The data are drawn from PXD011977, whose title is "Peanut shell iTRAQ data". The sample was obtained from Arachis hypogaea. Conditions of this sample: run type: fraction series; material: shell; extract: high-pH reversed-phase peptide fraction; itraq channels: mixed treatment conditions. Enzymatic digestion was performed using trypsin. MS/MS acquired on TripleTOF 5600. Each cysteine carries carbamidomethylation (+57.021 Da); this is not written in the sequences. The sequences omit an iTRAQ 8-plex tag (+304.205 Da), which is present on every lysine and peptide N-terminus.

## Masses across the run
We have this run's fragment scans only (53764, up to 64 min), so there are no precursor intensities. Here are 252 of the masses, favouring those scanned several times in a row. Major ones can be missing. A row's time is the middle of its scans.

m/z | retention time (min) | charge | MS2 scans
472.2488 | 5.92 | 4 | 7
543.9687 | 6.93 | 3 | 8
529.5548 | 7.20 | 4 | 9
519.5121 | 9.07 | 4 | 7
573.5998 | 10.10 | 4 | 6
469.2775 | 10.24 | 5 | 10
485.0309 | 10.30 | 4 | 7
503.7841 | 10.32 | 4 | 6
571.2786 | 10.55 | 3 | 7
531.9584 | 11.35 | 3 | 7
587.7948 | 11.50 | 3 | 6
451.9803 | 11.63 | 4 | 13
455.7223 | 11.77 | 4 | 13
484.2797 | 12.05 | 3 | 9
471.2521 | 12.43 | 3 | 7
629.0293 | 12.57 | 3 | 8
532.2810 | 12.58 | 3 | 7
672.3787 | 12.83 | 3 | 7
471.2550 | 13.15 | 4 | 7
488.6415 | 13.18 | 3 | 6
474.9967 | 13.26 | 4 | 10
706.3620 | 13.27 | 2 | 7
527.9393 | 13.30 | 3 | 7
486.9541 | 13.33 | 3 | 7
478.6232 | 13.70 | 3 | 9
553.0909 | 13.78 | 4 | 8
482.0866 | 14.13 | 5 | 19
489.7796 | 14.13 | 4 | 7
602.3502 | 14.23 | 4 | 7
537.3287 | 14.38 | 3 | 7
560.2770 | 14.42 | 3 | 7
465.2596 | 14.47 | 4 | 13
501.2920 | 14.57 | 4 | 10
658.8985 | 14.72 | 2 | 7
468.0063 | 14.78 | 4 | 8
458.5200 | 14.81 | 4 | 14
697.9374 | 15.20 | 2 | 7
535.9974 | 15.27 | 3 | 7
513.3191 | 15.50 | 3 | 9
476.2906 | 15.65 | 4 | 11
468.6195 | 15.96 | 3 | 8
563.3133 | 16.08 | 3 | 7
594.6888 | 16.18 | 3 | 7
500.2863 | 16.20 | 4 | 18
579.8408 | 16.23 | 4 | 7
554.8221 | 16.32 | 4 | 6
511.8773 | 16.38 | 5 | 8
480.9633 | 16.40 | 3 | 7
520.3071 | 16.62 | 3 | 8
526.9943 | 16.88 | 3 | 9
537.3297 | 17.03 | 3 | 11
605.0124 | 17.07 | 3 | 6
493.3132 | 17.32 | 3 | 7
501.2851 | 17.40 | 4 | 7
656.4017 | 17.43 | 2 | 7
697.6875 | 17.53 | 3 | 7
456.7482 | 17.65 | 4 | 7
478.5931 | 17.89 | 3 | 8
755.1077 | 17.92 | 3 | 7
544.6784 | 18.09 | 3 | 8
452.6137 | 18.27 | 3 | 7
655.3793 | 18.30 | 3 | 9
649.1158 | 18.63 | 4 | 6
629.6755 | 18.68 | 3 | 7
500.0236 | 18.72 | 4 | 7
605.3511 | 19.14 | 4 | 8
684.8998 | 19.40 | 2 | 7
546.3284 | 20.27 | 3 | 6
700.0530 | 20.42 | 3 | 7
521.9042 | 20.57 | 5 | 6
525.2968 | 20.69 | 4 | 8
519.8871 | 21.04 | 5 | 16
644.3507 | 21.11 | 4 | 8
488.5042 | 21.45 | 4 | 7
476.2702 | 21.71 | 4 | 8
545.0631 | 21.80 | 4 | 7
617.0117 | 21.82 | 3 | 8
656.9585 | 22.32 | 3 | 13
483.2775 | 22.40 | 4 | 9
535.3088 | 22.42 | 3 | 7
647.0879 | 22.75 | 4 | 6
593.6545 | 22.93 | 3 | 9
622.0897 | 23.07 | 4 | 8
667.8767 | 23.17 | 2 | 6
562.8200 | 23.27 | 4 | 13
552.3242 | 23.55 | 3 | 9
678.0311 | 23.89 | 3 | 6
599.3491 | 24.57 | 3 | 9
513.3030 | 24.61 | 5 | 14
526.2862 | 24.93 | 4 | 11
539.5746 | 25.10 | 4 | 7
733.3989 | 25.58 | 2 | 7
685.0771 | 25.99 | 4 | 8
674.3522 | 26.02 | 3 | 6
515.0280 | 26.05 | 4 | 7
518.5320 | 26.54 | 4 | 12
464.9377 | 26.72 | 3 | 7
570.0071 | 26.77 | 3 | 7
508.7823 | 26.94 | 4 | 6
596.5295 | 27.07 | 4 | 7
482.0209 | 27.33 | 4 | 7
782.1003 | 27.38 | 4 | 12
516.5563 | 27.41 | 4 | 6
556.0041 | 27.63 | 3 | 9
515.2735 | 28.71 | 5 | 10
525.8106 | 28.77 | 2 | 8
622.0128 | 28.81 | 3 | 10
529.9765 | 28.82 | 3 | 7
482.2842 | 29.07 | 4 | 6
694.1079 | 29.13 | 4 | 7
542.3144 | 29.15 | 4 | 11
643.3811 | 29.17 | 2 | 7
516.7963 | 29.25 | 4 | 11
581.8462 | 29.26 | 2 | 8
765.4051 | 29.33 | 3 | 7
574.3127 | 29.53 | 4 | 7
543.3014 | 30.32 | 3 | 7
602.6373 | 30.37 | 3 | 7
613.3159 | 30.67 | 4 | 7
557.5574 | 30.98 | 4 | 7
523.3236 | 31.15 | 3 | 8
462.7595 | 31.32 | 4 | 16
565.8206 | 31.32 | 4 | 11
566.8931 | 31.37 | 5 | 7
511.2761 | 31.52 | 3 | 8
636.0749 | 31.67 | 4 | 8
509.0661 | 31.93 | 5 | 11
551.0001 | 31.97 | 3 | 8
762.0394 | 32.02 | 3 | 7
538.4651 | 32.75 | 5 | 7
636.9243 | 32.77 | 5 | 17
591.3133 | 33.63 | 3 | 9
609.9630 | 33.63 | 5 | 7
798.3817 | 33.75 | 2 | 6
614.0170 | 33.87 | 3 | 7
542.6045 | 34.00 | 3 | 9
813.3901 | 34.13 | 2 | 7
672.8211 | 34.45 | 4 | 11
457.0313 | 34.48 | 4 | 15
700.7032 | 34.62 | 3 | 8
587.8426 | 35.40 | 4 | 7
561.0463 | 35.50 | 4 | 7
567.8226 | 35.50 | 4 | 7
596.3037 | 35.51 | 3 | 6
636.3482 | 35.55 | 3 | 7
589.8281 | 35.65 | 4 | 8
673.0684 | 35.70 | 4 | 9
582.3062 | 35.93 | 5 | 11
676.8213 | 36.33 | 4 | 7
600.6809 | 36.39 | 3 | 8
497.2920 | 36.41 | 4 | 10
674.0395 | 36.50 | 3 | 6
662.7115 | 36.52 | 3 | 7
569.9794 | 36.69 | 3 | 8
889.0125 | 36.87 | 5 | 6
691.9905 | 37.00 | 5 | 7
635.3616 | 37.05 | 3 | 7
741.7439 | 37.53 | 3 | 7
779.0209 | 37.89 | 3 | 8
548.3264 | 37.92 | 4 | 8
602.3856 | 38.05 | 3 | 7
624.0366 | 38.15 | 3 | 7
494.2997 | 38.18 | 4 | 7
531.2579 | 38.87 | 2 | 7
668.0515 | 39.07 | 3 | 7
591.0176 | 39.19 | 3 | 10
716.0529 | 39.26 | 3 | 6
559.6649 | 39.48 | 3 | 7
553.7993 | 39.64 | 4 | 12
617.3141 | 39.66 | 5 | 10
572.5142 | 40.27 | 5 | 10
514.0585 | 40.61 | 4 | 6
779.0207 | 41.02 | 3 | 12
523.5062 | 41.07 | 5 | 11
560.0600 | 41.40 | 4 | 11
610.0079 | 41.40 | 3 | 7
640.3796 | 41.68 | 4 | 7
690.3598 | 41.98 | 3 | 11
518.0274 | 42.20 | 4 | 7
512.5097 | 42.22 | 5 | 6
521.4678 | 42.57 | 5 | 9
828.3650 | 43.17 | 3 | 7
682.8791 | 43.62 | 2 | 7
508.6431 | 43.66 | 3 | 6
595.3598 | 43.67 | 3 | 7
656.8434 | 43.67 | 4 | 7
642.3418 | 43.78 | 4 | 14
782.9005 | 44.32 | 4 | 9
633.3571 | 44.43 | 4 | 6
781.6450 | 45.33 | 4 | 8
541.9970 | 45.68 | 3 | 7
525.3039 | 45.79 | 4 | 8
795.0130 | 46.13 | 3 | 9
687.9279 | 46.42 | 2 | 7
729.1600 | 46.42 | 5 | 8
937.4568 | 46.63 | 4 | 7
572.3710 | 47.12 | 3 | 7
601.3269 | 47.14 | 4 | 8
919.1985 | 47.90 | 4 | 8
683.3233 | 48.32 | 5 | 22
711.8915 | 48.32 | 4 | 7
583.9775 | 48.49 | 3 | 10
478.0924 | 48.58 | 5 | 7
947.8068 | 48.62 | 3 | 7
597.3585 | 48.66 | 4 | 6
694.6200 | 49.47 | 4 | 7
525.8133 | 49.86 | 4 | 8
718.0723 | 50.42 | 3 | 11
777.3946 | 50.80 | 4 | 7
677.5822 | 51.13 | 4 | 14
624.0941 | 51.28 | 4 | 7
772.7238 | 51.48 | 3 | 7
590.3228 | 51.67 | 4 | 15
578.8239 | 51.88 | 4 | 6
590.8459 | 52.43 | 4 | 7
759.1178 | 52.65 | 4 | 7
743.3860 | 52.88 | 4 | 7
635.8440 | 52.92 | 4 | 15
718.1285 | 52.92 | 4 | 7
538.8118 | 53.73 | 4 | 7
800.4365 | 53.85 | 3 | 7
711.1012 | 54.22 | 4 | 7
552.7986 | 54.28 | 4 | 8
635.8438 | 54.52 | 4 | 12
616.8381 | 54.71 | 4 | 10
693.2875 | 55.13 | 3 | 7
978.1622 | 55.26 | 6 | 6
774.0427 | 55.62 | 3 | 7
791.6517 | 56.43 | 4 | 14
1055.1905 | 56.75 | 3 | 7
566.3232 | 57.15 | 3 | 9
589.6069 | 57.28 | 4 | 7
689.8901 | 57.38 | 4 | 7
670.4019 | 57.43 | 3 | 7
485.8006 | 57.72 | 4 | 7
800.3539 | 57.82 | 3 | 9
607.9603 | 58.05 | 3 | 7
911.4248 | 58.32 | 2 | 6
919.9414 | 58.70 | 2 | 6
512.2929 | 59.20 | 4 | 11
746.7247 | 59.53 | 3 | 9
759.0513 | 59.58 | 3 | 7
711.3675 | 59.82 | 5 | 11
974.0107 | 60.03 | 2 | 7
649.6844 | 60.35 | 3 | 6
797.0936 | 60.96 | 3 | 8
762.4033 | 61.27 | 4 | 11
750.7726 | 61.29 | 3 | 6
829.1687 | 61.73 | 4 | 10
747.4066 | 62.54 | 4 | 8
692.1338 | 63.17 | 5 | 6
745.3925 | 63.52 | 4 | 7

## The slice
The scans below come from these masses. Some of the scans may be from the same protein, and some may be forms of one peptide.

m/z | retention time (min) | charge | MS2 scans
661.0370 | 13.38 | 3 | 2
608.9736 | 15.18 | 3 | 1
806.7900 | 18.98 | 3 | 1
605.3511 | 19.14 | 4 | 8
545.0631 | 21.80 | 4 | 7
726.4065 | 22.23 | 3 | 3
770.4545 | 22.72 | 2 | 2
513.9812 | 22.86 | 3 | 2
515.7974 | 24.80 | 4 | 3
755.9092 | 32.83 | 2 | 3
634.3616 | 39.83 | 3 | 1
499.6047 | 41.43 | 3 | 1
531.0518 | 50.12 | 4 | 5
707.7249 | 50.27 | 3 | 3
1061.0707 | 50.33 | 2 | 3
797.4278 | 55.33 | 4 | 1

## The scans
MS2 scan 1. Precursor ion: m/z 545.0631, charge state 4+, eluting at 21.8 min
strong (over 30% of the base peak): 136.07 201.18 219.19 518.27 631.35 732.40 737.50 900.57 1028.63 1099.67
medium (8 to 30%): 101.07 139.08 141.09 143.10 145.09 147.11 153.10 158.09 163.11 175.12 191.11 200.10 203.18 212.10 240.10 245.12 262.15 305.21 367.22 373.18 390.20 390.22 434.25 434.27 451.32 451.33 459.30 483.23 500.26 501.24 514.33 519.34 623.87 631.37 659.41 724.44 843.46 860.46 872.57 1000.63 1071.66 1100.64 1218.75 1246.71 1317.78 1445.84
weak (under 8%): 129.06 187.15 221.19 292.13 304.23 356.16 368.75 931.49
Peptide candidates:
1. KYQAFAQTLQQSR [99%]
Peak annotations: {"136.07": "imm Y", "158.09": "y1-NH3", "175.12": "y1", "200.10": "int(QA)", "245.12": "y2-NH3", "262.15": "y2", "292.13": "int(YQ)", "305.21": "cleaved tag", "373.18": "y3-NH3", "390.20": "y3", "500.26": "y4-H2O", "501.24": "y4-NH3", "518.27": "y4", "623.87": "b5++", "631.35": "y5", "732.40": "y6", "737.50": "b1", "860.46": "y7", "872.57": "a2", "900.57": "b2", "931.49": "y8", "1000.63": "a3", "1028.63": "b3", "1099.67": "b4", "1317.78": "b6", "1445.84": "b7"}

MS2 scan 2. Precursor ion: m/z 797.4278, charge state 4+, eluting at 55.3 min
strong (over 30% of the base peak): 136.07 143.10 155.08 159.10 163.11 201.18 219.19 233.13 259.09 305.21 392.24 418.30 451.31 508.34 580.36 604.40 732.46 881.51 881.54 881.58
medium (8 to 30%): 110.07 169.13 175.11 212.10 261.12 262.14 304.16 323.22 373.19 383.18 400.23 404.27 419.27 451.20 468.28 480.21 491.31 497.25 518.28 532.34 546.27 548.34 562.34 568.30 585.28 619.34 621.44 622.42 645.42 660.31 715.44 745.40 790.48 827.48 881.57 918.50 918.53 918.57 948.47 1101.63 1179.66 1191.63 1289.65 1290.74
Peptide candidates:
1. SVIQEGMQLAATPNIGDYIPYIGK [90%]
Peak annotations: {"305.21": "cleaved tag", "392.24": "b1", "491.31": "b2", "508.34": "y2", "604.40": "b3", "715.44": "b4-NH3", "732.46": "b4", "881.54": "y5"}

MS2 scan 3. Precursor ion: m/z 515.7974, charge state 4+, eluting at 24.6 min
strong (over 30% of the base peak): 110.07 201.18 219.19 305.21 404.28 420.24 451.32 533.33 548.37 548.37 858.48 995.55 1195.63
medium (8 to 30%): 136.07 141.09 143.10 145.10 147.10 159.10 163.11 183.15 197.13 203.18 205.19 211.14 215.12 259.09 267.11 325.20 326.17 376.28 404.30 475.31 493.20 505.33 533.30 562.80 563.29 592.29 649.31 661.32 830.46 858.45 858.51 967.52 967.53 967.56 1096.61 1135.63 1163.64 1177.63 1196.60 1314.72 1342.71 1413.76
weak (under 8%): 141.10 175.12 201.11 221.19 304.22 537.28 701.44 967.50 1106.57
Peptide candidates:
1. DIPLDHEAFAVPK [99%]
Peak annotations: {"110.07": "imm H", "267.11": "int(HE)", "326.17": "int(PLD)", "420.24": "b1", "451.32": "y1", "505.33": "a2", "533.33": "b2", "548.37": "y2", "562.80": "b7++", "858.48": "b5", "967.56": "a6", "995.55": "b6", "1106.57": "b7-H2O", "1177.63": "b8-H2O", "1195.63": "b8", "1342.71": "b9", "1413.76": "y10-NH3"}

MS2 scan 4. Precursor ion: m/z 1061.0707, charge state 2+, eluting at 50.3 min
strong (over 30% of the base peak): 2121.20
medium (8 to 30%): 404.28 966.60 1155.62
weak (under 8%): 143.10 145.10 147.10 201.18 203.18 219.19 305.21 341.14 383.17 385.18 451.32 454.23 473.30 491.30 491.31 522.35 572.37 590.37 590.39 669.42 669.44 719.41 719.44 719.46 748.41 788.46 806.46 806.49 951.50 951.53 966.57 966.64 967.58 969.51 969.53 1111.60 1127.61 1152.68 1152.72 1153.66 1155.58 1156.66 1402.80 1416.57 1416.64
Peptide candidates:
1. VSVESYWPSLFAK [99%]
Peak annotations: {"404.28": "b1", "451.32": "y1", "473.30": "b2-H2O", "491.31": "b2", "522.35": "y2", "572.37": "b3-H2O", "590.37": "b3", "669.42": "y3", "719.44": "b4", "788.46": "b5-H2O", "806.46": "b5", "951.50": "b6-H2O", "966.60": "y6", "969.53": "b6", "1127.61": "a7", "1152.68": "y7", "1155.62": "b7"}

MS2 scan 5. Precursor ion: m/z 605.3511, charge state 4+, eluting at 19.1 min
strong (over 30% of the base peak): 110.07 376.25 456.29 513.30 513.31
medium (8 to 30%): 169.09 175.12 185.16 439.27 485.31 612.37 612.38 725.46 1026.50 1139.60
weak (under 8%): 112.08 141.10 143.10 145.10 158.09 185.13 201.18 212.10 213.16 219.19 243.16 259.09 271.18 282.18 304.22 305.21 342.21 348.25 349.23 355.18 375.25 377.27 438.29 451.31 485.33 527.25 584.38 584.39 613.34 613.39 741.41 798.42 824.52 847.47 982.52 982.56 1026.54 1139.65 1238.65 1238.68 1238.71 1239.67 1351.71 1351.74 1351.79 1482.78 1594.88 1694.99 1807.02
Peptide candidates:
1. AHVIVIGATNRPNSIDPALR [90%]
Peak annotations: {"110.07": "imm H", "158.09": "y1-NH3", "175.12": "y1", "212.10": "int(PN)", "213.16": "int(VI)", "271.18": "y2-NH3", "282.18": "int(PAL)", "305.21": "cleaved tag", "342.21": "y3-NH3", "348.25": "a1", "376.25": "b1", "439.27": "y4-NH3", "456.29": "y4", "485.31": "a2", "513.31": "b2", "527.25": "int(PNSID)", "584.38": "a3", "612.38": "b3", "725.46": "b4", "741.41": "y14++", "824.52": "b5", "847.47": "y16++", "982.52": "y9", "1594.88": "y15", "1807.02": "y17"}

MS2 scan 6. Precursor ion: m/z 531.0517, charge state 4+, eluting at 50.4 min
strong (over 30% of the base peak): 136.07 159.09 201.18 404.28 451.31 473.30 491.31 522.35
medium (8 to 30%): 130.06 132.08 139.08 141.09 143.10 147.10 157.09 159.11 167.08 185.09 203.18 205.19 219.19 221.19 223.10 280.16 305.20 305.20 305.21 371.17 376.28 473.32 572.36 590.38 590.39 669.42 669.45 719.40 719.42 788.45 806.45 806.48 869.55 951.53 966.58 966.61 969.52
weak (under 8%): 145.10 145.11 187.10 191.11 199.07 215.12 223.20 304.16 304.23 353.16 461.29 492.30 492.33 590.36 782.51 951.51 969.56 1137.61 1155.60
The same neutral mass as scan 4, at another charge and at about the same time. The peaks in common include that scan's b4, b5, b6, b7, y1, y2, y3 and y6.
Peptide candidates:
1. VSVESYWPSLFAK [99%]
Peak annotations: {"305.21": "cleaved tag", "371.17": "int(WPS)", "376.28": "a1", "404.28": "b1", "451.31": "y1", "473.30": "b2-H2O", "491.31": "b2", "522.35": "y2", "572.36": "b3-H2O", "590.38": "b3", "669.42": "y3", "719.42": "b4", "782.51": "y4", "788.45": "b5-H2O", "806.45": "b5", "869.55": "y5", "951.51": "b6-H2O", "966.58": "y6", "969.52": "b6", "1155.60": "b7"}

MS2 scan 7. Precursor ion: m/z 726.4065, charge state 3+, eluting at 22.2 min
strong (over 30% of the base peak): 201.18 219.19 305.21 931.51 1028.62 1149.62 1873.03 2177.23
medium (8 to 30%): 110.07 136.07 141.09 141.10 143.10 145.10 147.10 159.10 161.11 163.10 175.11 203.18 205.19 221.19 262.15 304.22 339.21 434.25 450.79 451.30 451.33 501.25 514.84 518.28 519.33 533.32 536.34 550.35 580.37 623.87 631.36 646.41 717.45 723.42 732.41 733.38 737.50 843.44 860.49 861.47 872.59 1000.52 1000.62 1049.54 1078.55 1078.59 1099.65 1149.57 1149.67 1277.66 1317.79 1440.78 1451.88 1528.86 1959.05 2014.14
The same neutral mass as scan 1, in a different charge state and at about the same time. The peaks in common include scan 1's b4, b5++, b6, y2, y4, y5, y6 and y8.
Peptide candidates:
1. KYQAFAQTLQQSR [99%]
Peak annotations: {"136.07": "imm Y", "262.15": "y2", "450.79": "b2++", "501.25": "y4-NH3", "518.28": "y4", "550.35": "b4++", "623.87": "b5++", "631.36": "y5", "723.42": "b7++", "732.41": "y6", "737.50": "b1", "843.44": "y7-NH3", "872.59": "a2", "931.51": "y8", "1028.62": "b3", "1078.55": "y9", "1099.65": "b4", "1149.62": "y10", "1277.66": "y11", "1317.79": "b6", "1528.86": "b8-H2O", "2177.23": "parent"}

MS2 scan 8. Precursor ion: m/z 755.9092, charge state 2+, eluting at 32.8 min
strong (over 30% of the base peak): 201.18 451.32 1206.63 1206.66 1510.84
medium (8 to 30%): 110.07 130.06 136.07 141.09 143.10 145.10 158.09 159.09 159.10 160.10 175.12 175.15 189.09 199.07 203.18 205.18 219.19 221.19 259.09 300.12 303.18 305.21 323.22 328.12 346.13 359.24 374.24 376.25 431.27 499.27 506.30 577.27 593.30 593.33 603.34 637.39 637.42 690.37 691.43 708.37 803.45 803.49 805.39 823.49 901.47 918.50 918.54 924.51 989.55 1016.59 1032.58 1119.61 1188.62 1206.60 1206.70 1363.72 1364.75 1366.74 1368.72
Peptide candidates:
1. SSNPLWYAIR [90%]
Peak annotations: {"158.09": "y1-NH3", "175.12": "y1", "359.24": "y3", "690.37": "b4", "708.37": "y5", "803.45": "b5", "989.55": "b6", "1032.58": "y8", "1119.61": "y9", "1206.60": "b8-NH3"}

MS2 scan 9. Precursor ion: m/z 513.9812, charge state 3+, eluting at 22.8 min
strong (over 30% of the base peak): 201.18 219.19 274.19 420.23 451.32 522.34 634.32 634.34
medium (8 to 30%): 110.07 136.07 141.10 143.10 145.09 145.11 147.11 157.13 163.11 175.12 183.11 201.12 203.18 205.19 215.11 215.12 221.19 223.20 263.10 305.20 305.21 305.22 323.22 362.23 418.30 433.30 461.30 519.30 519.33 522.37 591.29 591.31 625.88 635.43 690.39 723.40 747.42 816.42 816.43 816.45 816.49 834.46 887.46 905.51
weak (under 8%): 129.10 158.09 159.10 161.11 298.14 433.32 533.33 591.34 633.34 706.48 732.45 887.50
Peptide candidates:
1. DVDLSALAK [99%]
Peak annotations: {"420.23": "b1", "451.32": "y1", "519.30": "b2", "634.34": "b3", "635.43": "y3", "706.48": "y4", "747.42": "b4", "816.45": "b5-H2O", "834.46": "b5"}

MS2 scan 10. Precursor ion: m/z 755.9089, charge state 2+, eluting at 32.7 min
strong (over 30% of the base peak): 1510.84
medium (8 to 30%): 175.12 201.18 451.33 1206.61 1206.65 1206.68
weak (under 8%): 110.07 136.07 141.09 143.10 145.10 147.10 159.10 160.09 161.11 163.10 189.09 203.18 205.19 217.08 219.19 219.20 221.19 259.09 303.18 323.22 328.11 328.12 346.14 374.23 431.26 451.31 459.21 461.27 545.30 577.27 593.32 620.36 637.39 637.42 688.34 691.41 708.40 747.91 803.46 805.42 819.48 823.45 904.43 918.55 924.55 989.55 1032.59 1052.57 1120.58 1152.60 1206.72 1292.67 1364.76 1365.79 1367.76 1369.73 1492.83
The same precursor as scan 8 and at about the same time. Shared peaks include scan 8's b5, b6 and y1.
Peptide candidates:
1. SSNPLWYAIR [90%]
Peak annotations: {"175.12": "y1", "461.27": "b2-H2O", "593.32": "b3", "708.40": "y5", "803.46": "b5", "989.55": "b6", "1152.60": "b7", "1206.61": "b8-NH3", "1510.84": "parent"}

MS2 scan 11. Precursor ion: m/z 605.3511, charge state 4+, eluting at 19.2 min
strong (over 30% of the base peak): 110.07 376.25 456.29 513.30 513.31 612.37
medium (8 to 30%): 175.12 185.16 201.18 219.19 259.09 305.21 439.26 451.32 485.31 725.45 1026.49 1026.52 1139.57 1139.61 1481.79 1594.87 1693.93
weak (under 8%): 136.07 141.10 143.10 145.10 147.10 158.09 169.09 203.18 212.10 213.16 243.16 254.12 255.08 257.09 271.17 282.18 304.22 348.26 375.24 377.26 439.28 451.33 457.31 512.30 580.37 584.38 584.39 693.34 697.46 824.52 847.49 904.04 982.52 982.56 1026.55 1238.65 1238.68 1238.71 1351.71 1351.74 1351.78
The same precursor as scan 5 and at about the same time. Shared peaks include scan 5's b2, b3, b4, b5, y1, y4, y9 and y15.
Peptide candidates:
1. AHVIVIGATNRPNSIDPALR [90%]
Peak annotations: {"110.07": "imm H", "158.09": "y1-NH3", "169.09": "int(PA)", "175.12": "y1", "185.16": "int(VI-CO)", "212.10": "int(PN)", "213.16": "int(VI)", "271.17": "y2-NH3", "305.21": "cleaved tag", "348.26": "a1", "376.25": "b1", "439.26": "y4-NH3", "456.29": "y4", "485.31": "a2", "513.31": "b2", "584.38": "a3", "612.37": "b3", "725.45": "b4", "824.52": "b5", "982.52": "y9", "1481.79": "y14", "1594.87": "y15", "1693.93": "y16"}

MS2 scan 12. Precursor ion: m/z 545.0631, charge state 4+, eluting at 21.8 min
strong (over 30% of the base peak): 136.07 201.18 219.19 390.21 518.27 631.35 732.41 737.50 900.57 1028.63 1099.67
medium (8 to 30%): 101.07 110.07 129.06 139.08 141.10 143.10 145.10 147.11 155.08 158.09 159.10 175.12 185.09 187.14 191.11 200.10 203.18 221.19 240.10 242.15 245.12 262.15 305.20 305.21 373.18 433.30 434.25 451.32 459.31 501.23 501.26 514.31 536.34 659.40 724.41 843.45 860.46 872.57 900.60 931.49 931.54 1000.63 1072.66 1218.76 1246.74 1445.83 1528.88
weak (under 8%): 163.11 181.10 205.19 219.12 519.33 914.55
Same precursor as scan 1 and at about the same time. Recurring here: scan 1's y1, y2, y3, y4, y5, y6, y7 and y8.
Peptide candidates:
1. KYQAFAQTLQQSR [99%]
Peak annotations: {"136.07": "imm Y", "158.09": "y1-NH3", "175.12": "y1", "200.10": "int(QA)", "242.15": "int(LQ)", "245.12": "y2-NH3", "262.15": "y2", "305.21": "cleaved tag", "373.18": "y3-NH3", "390.21": "y3", "501.23": "y4-NH3", "518.27": "y4", "631.35": "y5", "659.40": "b6++", "732.41": "y6", "737.50": "b1", "843.45": "y7-NH3", "860.46": "y7", "872.57": "a2", "900.57": "b2", "931.49": "y8", "1000.63": "a3", "1028.63": "b3", "1099.67": "b4", "1246.74": "b5", "1445.83": "b7", "1528.88": "b8-H2O"}

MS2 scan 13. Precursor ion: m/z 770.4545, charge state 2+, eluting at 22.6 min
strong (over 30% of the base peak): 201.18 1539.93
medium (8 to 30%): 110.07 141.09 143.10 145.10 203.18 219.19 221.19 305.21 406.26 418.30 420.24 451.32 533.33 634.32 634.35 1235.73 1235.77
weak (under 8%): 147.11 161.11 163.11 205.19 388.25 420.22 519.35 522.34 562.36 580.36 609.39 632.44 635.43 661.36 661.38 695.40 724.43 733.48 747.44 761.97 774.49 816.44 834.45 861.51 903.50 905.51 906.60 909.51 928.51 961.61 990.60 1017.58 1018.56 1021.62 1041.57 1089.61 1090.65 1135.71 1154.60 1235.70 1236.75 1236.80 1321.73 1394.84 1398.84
The same neutral mass as scan 9, in a different charge state and at about the same time. The peaks in common include scan 9's b1, b5, y1 and y3.
Peptide candidates:
1. DVDLSALAK [99%]
Peak annotations: {"305.21": "cleaved tag", "388.25": "y5-H2O++", "420.24": "b1", "451.32": "y1", "522.34": "y2", "634.32": "b3", "635.43": "y3", "816.44": "b5-H2O", "834.45": "b5", "906.60": "y6", "1018.56": "b7", "1021.62": "y7", "1089.61": "b8"}

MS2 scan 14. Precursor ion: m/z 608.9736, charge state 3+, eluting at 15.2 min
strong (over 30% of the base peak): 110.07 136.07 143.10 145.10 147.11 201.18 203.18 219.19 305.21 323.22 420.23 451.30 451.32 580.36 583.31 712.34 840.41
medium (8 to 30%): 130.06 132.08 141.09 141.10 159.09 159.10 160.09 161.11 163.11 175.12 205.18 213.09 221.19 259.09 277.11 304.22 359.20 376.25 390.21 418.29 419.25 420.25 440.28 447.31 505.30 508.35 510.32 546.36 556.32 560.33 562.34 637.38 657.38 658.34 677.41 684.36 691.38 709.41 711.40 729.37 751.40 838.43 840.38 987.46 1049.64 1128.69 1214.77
Peptide candidates:
1. DYEQFEEEK [99%]
Peak annotations: {"136.07": "imm Y", "420.23": "b1", "451.32": "y1", "580.36": "y2", "583.31": "b2", "684.36": "a3", "709.41": "y3", "712.34": "b3", "838.43": "y4", "840.41": "b4", "987.46": "b5"}

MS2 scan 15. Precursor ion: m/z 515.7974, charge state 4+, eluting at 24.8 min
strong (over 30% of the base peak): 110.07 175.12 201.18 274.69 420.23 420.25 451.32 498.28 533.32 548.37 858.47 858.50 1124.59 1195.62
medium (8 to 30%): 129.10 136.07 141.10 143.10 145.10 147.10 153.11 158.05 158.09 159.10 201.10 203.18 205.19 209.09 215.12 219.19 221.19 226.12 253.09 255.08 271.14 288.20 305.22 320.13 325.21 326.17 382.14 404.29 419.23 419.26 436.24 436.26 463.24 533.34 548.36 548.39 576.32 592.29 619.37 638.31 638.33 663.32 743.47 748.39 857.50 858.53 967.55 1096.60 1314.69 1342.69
The same precursor as scan 3 and at about the same time. Shared peaks include scan 3's b1, b2, b5, b8, b9, y1 and y2.
Peptide candidates:
1. DIPLDHEAFAVPK [99%]
Peak annotations: {"110.07": "imm H", "274.69": "y2++", "382.14": "int(DHE)", "420.23": "b1", "451.32": "y1", "498.28": "b6++", "533.32": "b2", "548.37": "y2", "743.47": "b4", "858.50": "b5", "1096.60": "a7", "1124.59": "b7", "1195.62": "b8", "1342.69": "b9"}

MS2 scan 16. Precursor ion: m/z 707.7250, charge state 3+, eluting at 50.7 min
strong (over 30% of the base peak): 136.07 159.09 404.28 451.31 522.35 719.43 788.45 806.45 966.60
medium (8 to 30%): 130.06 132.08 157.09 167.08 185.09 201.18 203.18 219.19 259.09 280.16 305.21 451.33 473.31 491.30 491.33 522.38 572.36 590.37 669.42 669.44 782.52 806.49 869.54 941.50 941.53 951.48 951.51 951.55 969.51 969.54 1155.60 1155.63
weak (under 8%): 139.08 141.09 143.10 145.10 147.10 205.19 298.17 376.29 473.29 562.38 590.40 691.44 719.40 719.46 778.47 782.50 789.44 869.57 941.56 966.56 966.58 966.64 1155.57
The same neutral mass as scan 6, in a different charge state and at about the same time. Recurring here: that scan's b6, b7, y1, y2, y3, y4, y5 and y6.
Peptide candidates:
1. VSVESYWPSLFAK [99%]
Peak annotations: {"185.09": "int(PS)", "280.16": "int(PSL-H2O)", "298.17": "int(PSL)", "376.29": "a1", "404.28": "b1", "451.31": "y1", "473.31": "b2-H2O", "491.30": "b2", "522.35": "y2", "562.38": "a3", "572.36": "b3-H2O", "590.37": "b3", "669.42": "y3", "719.43": "b4", "782.50": "y4", "788.45": "b5-H2O", "806.45": "b5", "869.54": "y5", "951.51": "b6-H2O", "966.60": "y6", "969.51": "b6", "1155.60": "b7"}

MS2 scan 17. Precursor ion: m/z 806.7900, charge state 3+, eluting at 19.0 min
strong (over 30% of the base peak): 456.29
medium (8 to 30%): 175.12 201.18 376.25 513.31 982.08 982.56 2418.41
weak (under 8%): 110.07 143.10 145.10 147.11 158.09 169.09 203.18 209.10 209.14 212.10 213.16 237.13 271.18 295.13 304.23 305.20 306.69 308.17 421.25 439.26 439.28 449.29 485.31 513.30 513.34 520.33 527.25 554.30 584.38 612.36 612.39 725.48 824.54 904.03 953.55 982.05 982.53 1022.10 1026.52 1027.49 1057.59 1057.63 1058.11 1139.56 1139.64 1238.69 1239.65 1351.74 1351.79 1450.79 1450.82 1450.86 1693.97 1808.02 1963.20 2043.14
Same neutral mass as scan 5, in a different charge state and at about the same time. The peaks in common include scan 5's b1, b2, b5, y1, y4 and y9.
Peptide candidates:
1. AHVIVIGATNRPNSIDPALR [90%]
Peak annotations: {"110.07": "imm H", "175.12": "y1", "212.10": "int(PN)", "271.18": "y2-NH3", "306.69": "b3++", "376.25": "b1", "439.26": "y4-NH3", "456.29": "y4", "485.31": "a2", "513.31": "b2", "527.25": "int(PNSID)", "554.30": "y5-NH3", "584.38": "a3", "824.54": "b5", "904.03": "y17++", "953.55": "y18++", "982.05": "b16++", "982.53": "y9", "1057.59": "b18-NH3++", "2043.14": "y19"}

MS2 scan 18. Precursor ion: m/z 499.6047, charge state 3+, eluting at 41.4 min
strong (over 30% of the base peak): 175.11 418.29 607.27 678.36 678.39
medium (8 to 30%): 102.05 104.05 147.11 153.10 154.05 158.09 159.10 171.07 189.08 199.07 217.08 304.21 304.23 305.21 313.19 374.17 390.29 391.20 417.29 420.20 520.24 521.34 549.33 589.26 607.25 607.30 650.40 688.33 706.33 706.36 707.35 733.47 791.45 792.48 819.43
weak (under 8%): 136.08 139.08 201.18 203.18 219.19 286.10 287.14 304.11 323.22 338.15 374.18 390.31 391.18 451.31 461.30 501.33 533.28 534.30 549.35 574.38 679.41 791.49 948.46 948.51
Peptide candidates:
1. LMELVSESER [99%]
Peak annotations: {"199.07": "int(SE-H2O)", "217.08": "int(SE)", "286.10": "int(SES-H2O)", "287.14": "y2-NH3", "304.11": "int(SES)", "374.17": "y3-NH3", "390.31": "a1", "391.20": "y3", "418.29": "b1", "520.24": "y4", "521.34": "a2", "549.33": "b2", "589.26": "y5-H2O", "607.27": "y5", "678.39": "b3", "688.33": "y6-H2O", "706.33": "y6", "791.45": "b4", "819.43": "y7", "948.46": "y8"}

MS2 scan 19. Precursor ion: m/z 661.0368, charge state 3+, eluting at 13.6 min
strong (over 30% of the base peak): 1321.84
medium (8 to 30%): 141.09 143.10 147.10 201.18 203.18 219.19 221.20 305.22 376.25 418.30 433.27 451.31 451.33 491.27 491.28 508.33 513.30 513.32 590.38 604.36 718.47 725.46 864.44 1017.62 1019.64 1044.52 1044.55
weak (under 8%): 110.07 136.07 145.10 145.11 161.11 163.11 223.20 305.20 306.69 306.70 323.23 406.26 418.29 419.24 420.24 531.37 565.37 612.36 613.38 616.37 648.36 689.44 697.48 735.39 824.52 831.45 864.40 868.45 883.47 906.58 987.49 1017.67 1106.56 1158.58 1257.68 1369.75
Against scan 17, the neutral mass is about 437.26 Da lighter. Shared peaks include scan 17's b1, b2, b3++ and b5.
Peptide candidates:
1. AHVIVIGATNRPNSID [85%]
2. another sequence or form [15%]
Peak annotations: {"305.22": "cleaved tag", "306.70": "b3++", "376.25": "b1", "513.30": "b2", "725.46": "b4", "824.52": "b5", "987.49": "y9", "1044.52": "y10", "1369.75": "y13"}

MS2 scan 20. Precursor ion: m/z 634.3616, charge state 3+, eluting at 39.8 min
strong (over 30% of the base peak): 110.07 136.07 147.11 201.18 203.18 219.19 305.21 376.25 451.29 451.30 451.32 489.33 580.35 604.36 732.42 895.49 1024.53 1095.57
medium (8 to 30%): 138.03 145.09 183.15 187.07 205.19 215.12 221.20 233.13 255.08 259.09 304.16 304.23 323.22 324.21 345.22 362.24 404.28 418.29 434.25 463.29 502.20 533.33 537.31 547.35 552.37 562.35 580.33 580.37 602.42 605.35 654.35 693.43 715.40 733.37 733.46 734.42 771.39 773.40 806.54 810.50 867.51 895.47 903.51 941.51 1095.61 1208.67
Peptide candidates:
1. ALDQYEALLEK [99%]
Peak annotations: {"376.25": "b1", "451.32": "y1", "489.33": "b2", "562.35": "y2-H2O", "580.35": "y2", "604.36": "b3", "715.40": "b4-NH3", "732.42": "b4", "806.54": "y4", "895.49": "b5", "1024.53": "b6", "1095.57": "b7", "1208.67": "b8"}

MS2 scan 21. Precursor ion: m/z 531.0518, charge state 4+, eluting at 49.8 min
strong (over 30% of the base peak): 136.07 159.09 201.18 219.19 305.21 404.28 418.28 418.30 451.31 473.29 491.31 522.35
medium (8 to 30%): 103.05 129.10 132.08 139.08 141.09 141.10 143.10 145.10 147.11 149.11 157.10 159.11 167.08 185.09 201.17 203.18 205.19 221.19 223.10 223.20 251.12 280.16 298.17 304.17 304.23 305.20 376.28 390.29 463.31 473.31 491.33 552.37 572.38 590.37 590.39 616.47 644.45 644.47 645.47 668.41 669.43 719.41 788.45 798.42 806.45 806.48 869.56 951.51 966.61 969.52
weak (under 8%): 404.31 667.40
The same precursor as scan 6. Recurring here: that scan's b2, b3, b4, b5, b6, y1, y2 and y3.
Peptide candidates:
1. VSVESYWPSLFAK [99%]
Peak annotations: {"298.17": "int(PSL)", "305.21": "cleaved tag", "376.28": "a1", "404.28": "b1", "451.31": "y1", "463.31": "a2", "473.29": "b2-H2O", "491.31": "b2", "522.35": "y2", "572.38": "b3-H2O", "590.37": "b3", "669.43": "y3", "719.41": "b4", "788.45": "b5-H2O", "806.45": "b5", "951.51": "b6-H2O", "966.61": "y6", "969.52": "b6"}

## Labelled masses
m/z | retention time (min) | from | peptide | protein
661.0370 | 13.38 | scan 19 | AHVIVIGATNRPNSID | Cell division cycle protein 48 (A0A445CRD7)
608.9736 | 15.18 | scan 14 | DYEQFEEEK | Structural maintenance of chromosomes protein (A0A445AEY8)
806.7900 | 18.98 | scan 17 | AHVIVIGATNRPNSIDPALR | Cell division cycle protein 48 (A0A445CRD7)
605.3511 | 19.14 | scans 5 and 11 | AHVIVIGATNRPNSIDPALR | Cell division cycle protein 48 (A0A445CRD7)
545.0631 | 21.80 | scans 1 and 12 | KYQAFAQTLQQSR | Cell division cycle protein 48 (A0A445CRD7)
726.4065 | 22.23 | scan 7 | KYQAFAQTLQQSR | Cell division cycle protein 48 (A0A445CRD7)
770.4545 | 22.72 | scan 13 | DVDLSALAK | a variant or close relative of Cell division cycle protein 48 (A0A445CRD7)
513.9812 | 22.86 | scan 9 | DVDLSALAK | a variant or close relative of Cell division cycle protein 48 (A0A445CRD7)
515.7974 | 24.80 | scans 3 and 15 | DIPLDHEAFAVPK | a variant or close relative of Purple acid phosphatase (A0A445EMV2)
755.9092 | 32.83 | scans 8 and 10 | SSNPLWYAIR | Purple acid phosphatase (A0A445EMV2)
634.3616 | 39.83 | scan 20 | ALDQYEALLEK | Structural maintenance of chromosomes protein (A0A445AEY8)
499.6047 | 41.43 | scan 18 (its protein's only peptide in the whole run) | LMELVSESER | Uncharacterized protein (A0A445CQE9) (rests on one peptide)
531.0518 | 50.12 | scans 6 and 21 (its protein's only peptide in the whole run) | VSVESYWPSLFAK | 60S acidic ribosomal protein (A0A445CPM4) (rests on one peptide)
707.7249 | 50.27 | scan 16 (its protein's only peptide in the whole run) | VSVESYWPSLFAK | 60S acidic ribosomal protein (A0A445CPM4) (rests on one peptide)
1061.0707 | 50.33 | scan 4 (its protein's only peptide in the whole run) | VSVESYWPSLFAK | 60S acidic ribosomal protein (A0A445CPM4) (rests on one peptide)
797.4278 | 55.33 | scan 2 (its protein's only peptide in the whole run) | SVIQEGMQLAATPNIGDYIPYIGK | Cytochrome P450 (A0A445DS51) (rests on one peptide)

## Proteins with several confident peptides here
- Scans 1, 5, 7, 9, 11, 12, 13, 17 and 19: 4 peptides of Cell division cycle protein 48 (Ahy_A06g028577, A0A445CRD7) or of its close relatives.
- Scans 3, 8, 10 and 15: 2 peptides of Purple acid phosphatase (Ahy_A01g001269, A0A445EMV2) or of its close relatives.
- Scans 14 and 20: 2 peptides of Structural maintenance of chromosomes protein (Ahy_B02g058606, A0A445AEY8). These scans cover residues 184-192 and 1017-1027 of its 1231 residues.